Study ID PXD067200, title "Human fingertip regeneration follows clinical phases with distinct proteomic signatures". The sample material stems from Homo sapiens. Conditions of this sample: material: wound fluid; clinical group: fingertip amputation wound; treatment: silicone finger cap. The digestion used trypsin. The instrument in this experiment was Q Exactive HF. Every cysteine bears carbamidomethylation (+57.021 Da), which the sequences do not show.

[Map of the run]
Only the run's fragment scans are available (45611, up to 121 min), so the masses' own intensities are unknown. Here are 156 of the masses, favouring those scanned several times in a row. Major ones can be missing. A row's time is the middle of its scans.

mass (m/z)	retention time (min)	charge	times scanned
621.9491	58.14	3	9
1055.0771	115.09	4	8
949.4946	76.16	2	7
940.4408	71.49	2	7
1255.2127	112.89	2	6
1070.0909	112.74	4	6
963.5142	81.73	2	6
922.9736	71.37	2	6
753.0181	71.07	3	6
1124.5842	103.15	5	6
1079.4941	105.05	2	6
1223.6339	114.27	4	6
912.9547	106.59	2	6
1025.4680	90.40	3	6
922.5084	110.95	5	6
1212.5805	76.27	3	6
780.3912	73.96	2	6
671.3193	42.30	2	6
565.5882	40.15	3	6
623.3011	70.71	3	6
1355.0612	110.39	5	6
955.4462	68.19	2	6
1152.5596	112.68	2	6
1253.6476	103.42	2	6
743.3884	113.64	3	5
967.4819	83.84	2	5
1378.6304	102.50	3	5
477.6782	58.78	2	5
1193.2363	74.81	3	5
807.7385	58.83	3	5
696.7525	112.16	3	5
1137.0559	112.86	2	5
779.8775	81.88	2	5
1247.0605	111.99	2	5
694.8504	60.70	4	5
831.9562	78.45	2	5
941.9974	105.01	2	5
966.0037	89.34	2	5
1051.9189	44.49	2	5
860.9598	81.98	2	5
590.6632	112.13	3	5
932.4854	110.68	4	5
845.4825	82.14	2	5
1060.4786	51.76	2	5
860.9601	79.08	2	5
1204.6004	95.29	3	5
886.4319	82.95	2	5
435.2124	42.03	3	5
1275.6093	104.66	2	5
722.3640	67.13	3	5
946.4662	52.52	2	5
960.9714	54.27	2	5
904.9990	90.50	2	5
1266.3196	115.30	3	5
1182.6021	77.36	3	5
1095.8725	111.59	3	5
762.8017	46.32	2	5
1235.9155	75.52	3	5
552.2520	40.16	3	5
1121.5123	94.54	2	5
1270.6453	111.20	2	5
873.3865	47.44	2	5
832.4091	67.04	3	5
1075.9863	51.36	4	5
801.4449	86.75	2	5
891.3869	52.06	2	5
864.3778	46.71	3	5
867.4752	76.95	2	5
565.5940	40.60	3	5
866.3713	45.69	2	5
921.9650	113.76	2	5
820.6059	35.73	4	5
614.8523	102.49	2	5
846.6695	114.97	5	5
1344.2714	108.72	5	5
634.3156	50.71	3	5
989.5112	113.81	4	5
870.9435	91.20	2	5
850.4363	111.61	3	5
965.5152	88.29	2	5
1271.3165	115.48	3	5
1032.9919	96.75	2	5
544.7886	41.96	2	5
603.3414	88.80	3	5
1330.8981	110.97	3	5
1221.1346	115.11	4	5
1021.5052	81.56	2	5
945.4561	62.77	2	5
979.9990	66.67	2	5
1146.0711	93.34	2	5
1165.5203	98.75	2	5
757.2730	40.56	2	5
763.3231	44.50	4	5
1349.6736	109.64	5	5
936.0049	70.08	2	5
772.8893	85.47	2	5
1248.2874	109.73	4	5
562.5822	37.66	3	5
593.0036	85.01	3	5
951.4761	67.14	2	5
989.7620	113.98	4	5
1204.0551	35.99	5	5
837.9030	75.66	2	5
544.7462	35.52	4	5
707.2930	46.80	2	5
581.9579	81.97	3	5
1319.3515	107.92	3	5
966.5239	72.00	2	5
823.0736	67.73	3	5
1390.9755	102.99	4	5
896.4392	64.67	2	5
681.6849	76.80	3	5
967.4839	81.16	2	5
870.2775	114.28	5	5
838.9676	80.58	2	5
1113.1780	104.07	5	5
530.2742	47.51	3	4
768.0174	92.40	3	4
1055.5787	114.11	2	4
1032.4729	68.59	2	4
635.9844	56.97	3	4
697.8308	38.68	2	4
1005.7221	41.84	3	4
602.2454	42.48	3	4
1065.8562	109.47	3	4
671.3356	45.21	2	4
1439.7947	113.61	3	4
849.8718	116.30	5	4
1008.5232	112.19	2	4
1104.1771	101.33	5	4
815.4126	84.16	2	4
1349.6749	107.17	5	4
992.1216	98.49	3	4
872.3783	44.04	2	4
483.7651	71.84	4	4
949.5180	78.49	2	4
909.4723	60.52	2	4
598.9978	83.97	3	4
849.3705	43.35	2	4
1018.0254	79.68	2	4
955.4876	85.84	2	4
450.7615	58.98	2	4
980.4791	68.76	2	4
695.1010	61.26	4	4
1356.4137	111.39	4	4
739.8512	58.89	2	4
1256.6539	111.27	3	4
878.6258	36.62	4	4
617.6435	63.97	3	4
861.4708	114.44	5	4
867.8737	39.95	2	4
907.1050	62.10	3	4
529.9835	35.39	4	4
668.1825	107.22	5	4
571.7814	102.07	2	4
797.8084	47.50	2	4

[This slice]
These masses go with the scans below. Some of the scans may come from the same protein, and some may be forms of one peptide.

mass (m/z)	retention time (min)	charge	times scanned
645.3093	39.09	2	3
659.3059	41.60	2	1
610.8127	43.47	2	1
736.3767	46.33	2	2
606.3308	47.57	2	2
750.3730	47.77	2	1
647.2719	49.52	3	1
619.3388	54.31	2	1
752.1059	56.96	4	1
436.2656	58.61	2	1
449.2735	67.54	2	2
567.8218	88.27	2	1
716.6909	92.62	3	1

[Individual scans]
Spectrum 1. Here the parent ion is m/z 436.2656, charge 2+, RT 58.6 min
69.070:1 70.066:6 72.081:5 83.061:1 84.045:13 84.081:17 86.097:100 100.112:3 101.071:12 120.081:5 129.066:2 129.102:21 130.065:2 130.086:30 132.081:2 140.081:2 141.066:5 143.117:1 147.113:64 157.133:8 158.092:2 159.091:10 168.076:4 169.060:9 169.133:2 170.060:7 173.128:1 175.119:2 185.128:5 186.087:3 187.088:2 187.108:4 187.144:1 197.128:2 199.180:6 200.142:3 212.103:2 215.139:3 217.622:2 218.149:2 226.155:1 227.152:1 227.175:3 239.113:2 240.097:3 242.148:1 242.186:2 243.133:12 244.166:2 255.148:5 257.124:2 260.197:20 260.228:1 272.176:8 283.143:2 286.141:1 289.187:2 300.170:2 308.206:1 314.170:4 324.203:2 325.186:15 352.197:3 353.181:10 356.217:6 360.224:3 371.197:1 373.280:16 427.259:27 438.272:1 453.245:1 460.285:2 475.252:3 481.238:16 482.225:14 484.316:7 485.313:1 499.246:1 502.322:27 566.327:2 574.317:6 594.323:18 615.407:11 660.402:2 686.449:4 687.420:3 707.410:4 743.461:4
Top hit: QGALELIK [99%]
From: Complement C3 (C3, P01024)
Ions assigned:
mz,ion
147.113,y1
260.197,y2
373.280,y3
502.322,y4
615.407,y5
308.206,y5²⁺
686.449,y6
743.461,y7
186.087,b2
257.124,b3
499.246,b5
129.102,y1-H2O
130.086,y1-NH3
242.186,y2-H2O
484.316,y4-H2O
168.076,b2-H2O
169.060,b2-NH3
239.113,b3-H2O
240.097,b3-NH3
352.197,b4-H2O
353.181,b4-NH3
481.238,b5-H2O
482.225,b5-NH3
594.323,b6-H2O
707.410,b7-H2O
101.071,a1
158.092,a2
427.259,p-H2O²⁺
129.066,internal GA
157.133,internal AL-CO
185.128,internal AL
199.180,internal LI-CO
215.139,internal LE-CO
227.175,internal LI
242.148,internal GAL
243.133,internal LE
314.170,internal ALE
356.217,internal LEL
84.045,immonium E-H2O
84.081,immonium K-NH3
86.097,immonium L/I

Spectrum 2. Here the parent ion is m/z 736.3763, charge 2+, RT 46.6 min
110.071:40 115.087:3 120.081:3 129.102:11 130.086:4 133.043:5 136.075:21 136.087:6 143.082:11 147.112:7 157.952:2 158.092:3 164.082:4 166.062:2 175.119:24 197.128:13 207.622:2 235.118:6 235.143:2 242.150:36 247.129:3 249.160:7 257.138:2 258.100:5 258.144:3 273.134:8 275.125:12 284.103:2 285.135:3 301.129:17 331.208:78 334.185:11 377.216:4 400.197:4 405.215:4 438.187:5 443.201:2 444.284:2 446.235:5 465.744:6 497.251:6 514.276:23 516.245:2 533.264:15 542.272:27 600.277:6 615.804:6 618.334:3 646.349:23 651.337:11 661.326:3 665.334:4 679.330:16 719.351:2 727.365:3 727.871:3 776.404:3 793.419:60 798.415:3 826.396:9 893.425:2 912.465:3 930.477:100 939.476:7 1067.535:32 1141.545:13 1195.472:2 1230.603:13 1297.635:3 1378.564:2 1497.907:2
Top hit: AAVYHHFISDGVR [99%]
From: Complement C3 (C3, P01024)
Ions assigned:
mz,ion
175.119,y1
331.208,y3
446.235,y4
533.264,y5
646.349,y6
793.419,y7
930.477,y8
465.744,y8²⁺
1067.535,y9
1230.603,y10
615.804,y10²⁺
665.334,y11²⁺
143.082,b2
242.150,b3
405.215,b4
542.272,b5
679.330,b6
826.396,b7
939.476,b8
1141.545,b10
1297.635,b12
158.092,y1-NH3
516.245,y5-NH3
912.465,y8-H2O
661.326,b6-H2O
115.087,a2
377.216,a4
514.276,a5
651.337,a6
727.365,p-H2O²⁺
247.129,internal HH-CO
257.138,internal HF-CO
273.134,internal YH-CO
275.125,internal HH
285.135,internal HF
301.129,internal YH
400.197,internal VYH
438.187,internal YHH
110.071,immonium H
120.081,immonium F
136.075,immonium Y
727.871,p-H2O²⁺ M+1

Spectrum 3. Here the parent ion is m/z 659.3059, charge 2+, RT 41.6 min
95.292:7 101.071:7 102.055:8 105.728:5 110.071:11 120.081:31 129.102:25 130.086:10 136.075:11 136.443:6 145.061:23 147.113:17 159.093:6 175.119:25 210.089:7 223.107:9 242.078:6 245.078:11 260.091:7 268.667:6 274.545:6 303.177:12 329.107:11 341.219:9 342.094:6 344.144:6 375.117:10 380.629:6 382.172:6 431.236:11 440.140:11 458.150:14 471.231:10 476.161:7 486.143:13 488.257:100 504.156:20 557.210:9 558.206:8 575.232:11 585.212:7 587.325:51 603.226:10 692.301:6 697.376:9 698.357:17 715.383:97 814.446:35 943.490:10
Top hit: SGS(fo)DEVQVGQQR [75%]; else (fo)-SGSDEVQVGQQR [10%]
From: Complement C3 (C3, P01024)
Ions assigned, assuming the first:
mz,ion
175.119,y1
303.177,y2
431.236,y3
488.257,y4
587.325,y5
715.383,y6
814.446,y7
943.490,y8
145.061,b2
260.091,b3
375.117,b4
504.156,b5
603.226,b6
471.231,y4-NH3
698.357,y6-NH3
242.078,b3-H2O
486.143,b5-H2O
585.212,b6-H2O
476.161,a5
575.232,a6
245.078,internal DE
344.144,internal DEV
101.071,immonium Q
102.055,immonium E

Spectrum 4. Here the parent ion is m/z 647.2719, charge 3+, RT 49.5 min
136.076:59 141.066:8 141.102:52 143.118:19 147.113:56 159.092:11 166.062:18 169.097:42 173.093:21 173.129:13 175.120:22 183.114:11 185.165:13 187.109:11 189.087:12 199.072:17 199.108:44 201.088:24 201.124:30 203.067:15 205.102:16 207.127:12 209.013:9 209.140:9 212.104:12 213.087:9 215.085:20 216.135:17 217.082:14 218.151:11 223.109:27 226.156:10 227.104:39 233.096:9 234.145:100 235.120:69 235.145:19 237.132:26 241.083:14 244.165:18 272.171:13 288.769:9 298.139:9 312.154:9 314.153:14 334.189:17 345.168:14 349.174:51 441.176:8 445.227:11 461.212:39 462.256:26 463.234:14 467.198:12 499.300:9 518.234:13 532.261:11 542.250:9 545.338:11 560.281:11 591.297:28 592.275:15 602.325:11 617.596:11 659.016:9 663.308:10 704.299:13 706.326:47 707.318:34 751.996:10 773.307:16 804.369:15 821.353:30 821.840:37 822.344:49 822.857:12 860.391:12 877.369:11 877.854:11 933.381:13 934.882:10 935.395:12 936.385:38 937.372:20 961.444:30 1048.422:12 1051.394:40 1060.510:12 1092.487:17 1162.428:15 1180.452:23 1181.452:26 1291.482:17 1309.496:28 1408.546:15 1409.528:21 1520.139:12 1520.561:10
Top hit: APEPHVEEDDDDELDSK [99%]
From: Rho GDP-dissociation inhibitor 2 (ARHGDIB, P52566)
Ions assigned:
mz,ion
147.113,y1
234.145,y2
349.174,y3
462.256,y4
591.297,y5
706.326,y6
821.353,y7
936.385,y8
1051.394,y9
1180.452,y10
1309.496,y11
1408.546,y12
773.307,y13²⁺
821.840,y14²⁺
934.882,y16²⁺
169.097,b2
298.139,b3
532.261,b5
216.135,y2-H2O
445.227,y4-NH3
1162.428,y10-H2O
1291.482,y11-H2O
877.369,y15-H2O²⁺
877.854,y15-NH3²⁺
141.102,a2
334.189,internal PHV
461.212,internal PEPH
463.234,internal EPHV
560.281,internal PEPHV
592.275,internal PHVEE
822.344,y14²⁺ M+1
1181.452,y10 M+1

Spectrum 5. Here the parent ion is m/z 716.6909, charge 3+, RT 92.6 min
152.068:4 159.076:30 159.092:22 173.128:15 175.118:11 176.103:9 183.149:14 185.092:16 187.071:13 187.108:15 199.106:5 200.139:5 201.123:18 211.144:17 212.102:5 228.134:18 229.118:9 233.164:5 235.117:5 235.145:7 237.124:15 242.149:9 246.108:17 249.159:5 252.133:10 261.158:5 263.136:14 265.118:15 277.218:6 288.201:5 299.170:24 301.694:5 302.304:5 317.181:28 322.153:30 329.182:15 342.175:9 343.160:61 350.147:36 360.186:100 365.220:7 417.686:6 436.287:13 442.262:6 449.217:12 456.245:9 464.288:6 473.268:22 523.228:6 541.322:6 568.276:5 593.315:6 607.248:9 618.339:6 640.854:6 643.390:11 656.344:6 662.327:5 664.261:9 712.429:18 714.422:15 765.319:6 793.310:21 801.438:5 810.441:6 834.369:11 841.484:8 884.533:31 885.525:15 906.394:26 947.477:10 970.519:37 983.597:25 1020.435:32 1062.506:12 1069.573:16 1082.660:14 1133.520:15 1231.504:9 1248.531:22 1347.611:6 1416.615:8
Top hit: DAPDHQELNLDVSLQLPSR(cit) [90%]
From: Complement C3 (C3, P01024)
Ions assigned:
mz,ion
176.103,y1
263.136,y2
360.186,y3
473.268,y4
714.422,y6
801.438,y7
187.071,b2
664.261,b6
793.310,b7
906.394,b8
1020.435,b9
1133.520,b10
1248.531,b11
1347.611,b12
246.108,y2-NH3
342.175,y3-H2O
343.160,y3-NH3
456.245,y4-NH3
228.134,y4-H2O²⁺
1231.504,b11-NH3
1416.615,b13-H2O
159.076,a2
765.319,a7
329.182,internal SLQ
350.147,internal PDH
442.262,internal SLQL
607.248,internal PDHQE

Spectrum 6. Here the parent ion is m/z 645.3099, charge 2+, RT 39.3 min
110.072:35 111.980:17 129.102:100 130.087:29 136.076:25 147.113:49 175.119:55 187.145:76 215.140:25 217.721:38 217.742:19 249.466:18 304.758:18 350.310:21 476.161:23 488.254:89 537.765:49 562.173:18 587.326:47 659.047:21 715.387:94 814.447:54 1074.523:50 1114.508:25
Top hit: SGSDEVQVGQQR [90%]
From: Complement C3 (C3, P01024)
Ions assigned:
mz,ion
175.119,y1
488.254,y4
587.326,y5
715.387,y6
814.447,y7
476.161,b5

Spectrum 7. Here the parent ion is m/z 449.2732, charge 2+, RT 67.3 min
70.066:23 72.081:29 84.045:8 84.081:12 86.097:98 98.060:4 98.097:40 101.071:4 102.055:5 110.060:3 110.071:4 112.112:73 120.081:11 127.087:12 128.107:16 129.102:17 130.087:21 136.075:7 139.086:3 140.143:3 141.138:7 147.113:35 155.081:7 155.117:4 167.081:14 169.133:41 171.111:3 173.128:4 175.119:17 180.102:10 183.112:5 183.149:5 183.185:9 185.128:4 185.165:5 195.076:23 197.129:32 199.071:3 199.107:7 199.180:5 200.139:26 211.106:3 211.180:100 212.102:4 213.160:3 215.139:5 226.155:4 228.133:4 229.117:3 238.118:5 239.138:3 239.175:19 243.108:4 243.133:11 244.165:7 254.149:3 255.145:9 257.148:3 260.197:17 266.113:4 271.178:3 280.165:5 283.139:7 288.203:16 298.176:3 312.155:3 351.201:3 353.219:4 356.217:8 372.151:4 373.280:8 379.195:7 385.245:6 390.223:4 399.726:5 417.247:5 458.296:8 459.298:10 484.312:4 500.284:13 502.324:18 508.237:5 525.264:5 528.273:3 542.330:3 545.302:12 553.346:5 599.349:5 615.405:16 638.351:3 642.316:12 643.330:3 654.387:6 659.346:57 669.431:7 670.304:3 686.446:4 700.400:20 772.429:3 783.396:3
Against scan 1, the neutral mass is about 26.02 Da heavier. Shared peaks include that scan's y1, y2, y3, y4, y5 and y6. Shifted by that mass: that scan's b2 to 212.102, b3 to 283.139, b5 to 525.264.
Top hit: (+26)-QGALELIK [80%]
From: Complement C3 (C3, P01024), if the peptide is right
Ions assigned:
mz,ion
147.113,y1
260.197,y2
373.280,y3
502.324,y4
615.405,y5
686.446,y6
155.081,b1
212.102,b2
283.139,b3
525.264,b5
638.351,b6
129.102,y1-H2O
130.087,y1-NH3
484.312,y4-H2O
195.076,b2-NH3
266.113,b3-NH3
379.195,b4-NH3
508.237,b5-NH3
127.087,a1
255.145,a3
356.217,internal LEL
84.045,immonium E-H2O
84.081,immonium K-NH3
86.097,immonium L/I
101.071,immonium Q
102.055,immonium E

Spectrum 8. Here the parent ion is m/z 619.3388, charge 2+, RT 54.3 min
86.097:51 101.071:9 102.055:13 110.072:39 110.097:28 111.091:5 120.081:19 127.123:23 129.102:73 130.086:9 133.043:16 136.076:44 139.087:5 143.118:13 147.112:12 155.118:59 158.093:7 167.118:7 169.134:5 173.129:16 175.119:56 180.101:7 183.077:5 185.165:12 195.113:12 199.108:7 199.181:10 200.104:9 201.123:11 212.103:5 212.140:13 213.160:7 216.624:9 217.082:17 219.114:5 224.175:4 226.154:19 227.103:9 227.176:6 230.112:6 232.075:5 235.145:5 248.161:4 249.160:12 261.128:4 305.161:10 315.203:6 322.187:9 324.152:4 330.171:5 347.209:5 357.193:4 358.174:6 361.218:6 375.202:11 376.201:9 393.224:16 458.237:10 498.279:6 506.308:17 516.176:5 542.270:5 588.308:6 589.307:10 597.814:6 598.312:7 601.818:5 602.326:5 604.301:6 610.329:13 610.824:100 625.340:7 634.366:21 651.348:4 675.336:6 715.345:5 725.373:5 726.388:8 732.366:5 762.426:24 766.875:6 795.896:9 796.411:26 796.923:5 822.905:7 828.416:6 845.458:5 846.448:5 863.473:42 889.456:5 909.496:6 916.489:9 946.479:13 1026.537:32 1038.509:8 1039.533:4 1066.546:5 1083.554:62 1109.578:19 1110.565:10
Top hit: (+26)-KGYTQQLAFR [90%]
From: Complement C3 (C3, P01024)
Ions assigned:
mz,ion
175.119,y1
322.187,y2
393.224,y3
506.308,y4
634.366,y5
762.426,y6
863.473,y7
1026.537,y8
1083.554,y9
155.118,b1
212.140,b2
375.202,b3
732.366,b6
845.458,b7
916.489,b8
158.093,y1-NH3
305.161,y2-NH3
376.201,y3-NH3
846.448,y7-NH3
195.113,b2-NH3
357.193,b3-H2O
358.174,b3-NH3
458.237,b4-H2O
715.345,b6-NH3
127.123,a1
347.209,a3
610.329,p-H2O²⁺
610.824,p-NH3²⁺
212.103,internal TQ-H2O
219.114,internal AF
230.112,internal TQ
86.097,immonium L/I
101.071,immonium Q
120.081,immonium F
136.076,immonium Y

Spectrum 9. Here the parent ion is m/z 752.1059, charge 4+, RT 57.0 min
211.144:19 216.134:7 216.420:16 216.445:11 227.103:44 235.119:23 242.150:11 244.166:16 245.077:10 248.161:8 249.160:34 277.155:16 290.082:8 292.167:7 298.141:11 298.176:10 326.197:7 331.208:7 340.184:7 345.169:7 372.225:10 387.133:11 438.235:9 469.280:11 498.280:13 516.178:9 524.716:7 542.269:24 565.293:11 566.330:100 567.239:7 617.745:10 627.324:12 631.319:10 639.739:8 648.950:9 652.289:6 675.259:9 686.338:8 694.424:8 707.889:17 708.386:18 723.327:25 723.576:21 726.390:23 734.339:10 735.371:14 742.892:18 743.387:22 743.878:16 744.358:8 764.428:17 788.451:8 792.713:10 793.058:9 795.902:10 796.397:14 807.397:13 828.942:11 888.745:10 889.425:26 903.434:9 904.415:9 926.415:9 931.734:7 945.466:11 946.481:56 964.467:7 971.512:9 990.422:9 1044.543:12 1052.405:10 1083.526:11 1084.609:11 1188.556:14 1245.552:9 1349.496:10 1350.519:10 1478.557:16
Top hit: APEPHVEEDDDDELDSKLNYKPPPQK [90%]
From: Rho GDP-dissociation inhibitor 2 (ARHGDIB, P52566)
Ions assigned:
mz,ion
372.225,y3
469.280,y4
566.330,y5
694.424,y6
971.512,y8
1084.609,y9
707.889,y12²⁺
764.428,y13²⁺
828.942,y14²⁺
903.434,y23³⁺
298.141,b3
631.319,b6
617.745,b11²⁺
1349.496,b12
675.259,b12²⁺
1478.557,b13
292.167,internal PPP
708.386,y12²⁺ M+1

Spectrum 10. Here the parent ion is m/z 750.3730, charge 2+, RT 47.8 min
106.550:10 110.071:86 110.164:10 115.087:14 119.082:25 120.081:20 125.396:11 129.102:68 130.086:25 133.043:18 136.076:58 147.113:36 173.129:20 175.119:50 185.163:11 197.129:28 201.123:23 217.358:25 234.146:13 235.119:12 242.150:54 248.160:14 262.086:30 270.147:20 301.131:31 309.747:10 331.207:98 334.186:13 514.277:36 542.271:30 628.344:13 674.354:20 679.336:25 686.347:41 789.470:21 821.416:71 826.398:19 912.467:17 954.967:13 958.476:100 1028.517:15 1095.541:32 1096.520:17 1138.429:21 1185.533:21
Against scan 2, the neutral mass is about 27.99 Da heavier. Shared peaks include that scan's b3, b5, b6, b7, y1 and y3. Shifted by that mass: that scan's y6 to 674.354, y7 to 821.416, y8 to 958.476, y9 to 1095.541.
Top hit: AAVYHHFIS(fo)DGVR [85%]
From: Complement C3 (C3, P01024)
Ions assigned:
mz,ion
175.119,y1
331.207,y3
674.354,y6
821.416,y7
958.476,y8
1095.541,y9
242.150,b3
542.271,b5
679.336,b6
826.398,b7
115.087,a2
514.277,a5
301.131,internal YH
110.071,immonium H
120.081,immonium F
136.076,immonium Y

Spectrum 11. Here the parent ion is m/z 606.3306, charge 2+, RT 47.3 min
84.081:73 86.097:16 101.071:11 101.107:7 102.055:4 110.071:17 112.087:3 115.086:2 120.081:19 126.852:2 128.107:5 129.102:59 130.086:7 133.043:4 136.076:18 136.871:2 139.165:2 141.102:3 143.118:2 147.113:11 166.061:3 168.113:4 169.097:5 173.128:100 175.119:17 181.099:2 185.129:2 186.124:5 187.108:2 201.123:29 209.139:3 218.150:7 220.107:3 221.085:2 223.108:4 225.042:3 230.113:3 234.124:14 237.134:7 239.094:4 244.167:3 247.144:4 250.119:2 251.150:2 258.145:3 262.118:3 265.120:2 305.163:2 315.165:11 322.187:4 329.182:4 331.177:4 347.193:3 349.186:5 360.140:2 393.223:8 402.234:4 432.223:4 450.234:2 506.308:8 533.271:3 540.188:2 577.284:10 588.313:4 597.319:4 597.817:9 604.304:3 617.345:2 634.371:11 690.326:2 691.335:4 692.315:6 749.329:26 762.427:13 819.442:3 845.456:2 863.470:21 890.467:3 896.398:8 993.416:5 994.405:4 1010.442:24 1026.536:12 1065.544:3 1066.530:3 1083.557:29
Compared with scan 8, the neutral mass is about 26.02 Da lighter. Recurring here: that scan's y2, y3, y4, y5, y6, y7, y8 and y9. Moved by the same mass: that scan's b2 to 186.124, b3 to 349.186, b7 to 819.442, b8 to 890.467.
Top hit: KGYTQQLAFR [99%]
From: Complement C3 (C3, P01024)
Ions assigned:
mz,ion
175.119,y1
322.187,y2
393.223,y3
506.308,y4
634.371,y5
762.427,y6
863.470,y7
1026.536,y8
1083.557,y9
186.124,b2
349.186,b3
450.234,b4
819.442,b7
890.467,b8
305.163,y2-NH3
617.345,y5-NH3
845.456,y7-H2O
1065.544,y9-H2O
1066.530,y9-NH3
533.271,y9-H2O²⁺
168.113,b2-H2O
169.097,b2-NH3
331.177,b3-H2O
432.223,b4-H2O
101.107,a1
597.319,p-H2O²⁺
597.817,p-NH3²⁺
84.081,immonium K-NH3
86.097,immonium L/I
101.071,immonium Q
112.087,immonium R-NH3
120.081,immonium F
136.076,immonium Y

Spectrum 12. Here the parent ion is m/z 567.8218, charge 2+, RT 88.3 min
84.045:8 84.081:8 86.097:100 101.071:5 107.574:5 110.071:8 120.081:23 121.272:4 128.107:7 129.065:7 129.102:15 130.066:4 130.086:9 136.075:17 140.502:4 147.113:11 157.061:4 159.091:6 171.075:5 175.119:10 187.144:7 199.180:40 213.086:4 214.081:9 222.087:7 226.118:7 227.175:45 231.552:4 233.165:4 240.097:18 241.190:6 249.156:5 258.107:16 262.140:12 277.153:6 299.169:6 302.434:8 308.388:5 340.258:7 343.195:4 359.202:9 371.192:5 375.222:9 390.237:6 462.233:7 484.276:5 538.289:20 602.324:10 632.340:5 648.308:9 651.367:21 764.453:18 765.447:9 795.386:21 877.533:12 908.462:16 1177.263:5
Top hit: (ac)-NTLIIYLDK [90%]
From: Complement C3 (C3, P01024)
Ions assigned:
mz,ion
147.113,y1
262.140,y2
375.222,y3
538.289,y4
651.367,y5
764.453,y6
877.533,y7
157.061,b1
258.107,b2
371.192,b3
484.276,b4
129.102,y1-H2O
130.086,y1-NH3
240.097,b2-H2O
129.065,a1
343.195,a3
199.180,internal LI-CO
227.175,internal LI
277.153,internal IY
340.258,internal LII
390.237,internal IIY
84.081,immonium K-NH3
86.097,immonium L/I
136.075,immonium Y

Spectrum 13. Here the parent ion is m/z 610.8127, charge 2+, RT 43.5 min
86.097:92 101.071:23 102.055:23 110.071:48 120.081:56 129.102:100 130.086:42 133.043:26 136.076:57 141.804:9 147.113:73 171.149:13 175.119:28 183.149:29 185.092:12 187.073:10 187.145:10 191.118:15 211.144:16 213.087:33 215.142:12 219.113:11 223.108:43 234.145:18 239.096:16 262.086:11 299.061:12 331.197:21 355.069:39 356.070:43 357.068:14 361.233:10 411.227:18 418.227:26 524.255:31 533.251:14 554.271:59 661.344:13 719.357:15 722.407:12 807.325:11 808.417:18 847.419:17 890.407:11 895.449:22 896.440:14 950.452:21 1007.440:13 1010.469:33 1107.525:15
Top hit: LPDSFKDSPSK [99%]
From: Stomatin (STOM, P27105)
Ions assigned:
mz,ion
147.113,y1
234.145,y2
331.197,y3
418.227,y4
533.251,y5
661.344,y6
808.417,y7
895.449,y8
1010.469,y9
1107.525,y10
554.271,y10²⁺
211.144,b2
129.102,y1-H2O
130.086,y1-NH3
183.149,a2
185.092,internal SP
213.087,internal PD
86.097,immonium L/I
120.081,immonium F

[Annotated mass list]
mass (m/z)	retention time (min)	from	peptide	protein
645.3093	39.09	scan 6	SGSDEVQVGQQR	C3
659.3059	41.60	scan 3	SGS(fo)DEVQVGQQR (site uncertain)	C3
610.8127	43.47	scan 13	LPDSFKDSPSK	STOM
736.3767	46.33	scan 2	AAVYHHFISDGVR	C3
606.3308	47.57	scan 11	KGYTQQLAFR	C3
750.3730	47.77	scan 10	AAVYHHFIS(fo)DGVR	C3
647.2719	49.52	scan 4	APEPHVEEDDDDELDSK	ARHGDIB
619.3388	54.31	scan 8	(+26)-KGYTQQLAFR	C3
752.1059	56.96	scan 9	APEPHVEEDDDDELDSKLNYKPPPQK	ARHGDIB
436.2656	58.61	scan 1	QGALELIK	C3
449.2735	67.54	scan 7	(+26)-QGALELIK (uncertain)	C3, if the peptide is right
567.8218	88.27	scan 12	(ac)-NTLIIYLDK	C3
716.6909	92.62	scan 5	DAPDHQELNLDVSLQLPSR(cit)	C3

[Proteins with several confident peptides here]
- Scans 1, 2, 3, 5, 6, 8, 10, 11 and 12: 6 peptides of Complement C3 (C3, P01024). These scans cover residues 914-926, 1043-1060, 1285-1303, 1442-1450 and 1571-1582 of its 1663 residues. Scan 7 may belong here too.
- Scans 4 and 9: 2 peptides of Rho GDP-dissociation inhibitor 2 (ARHGDIB, P52566). These scans cover residues 5-30 of its 201 residues.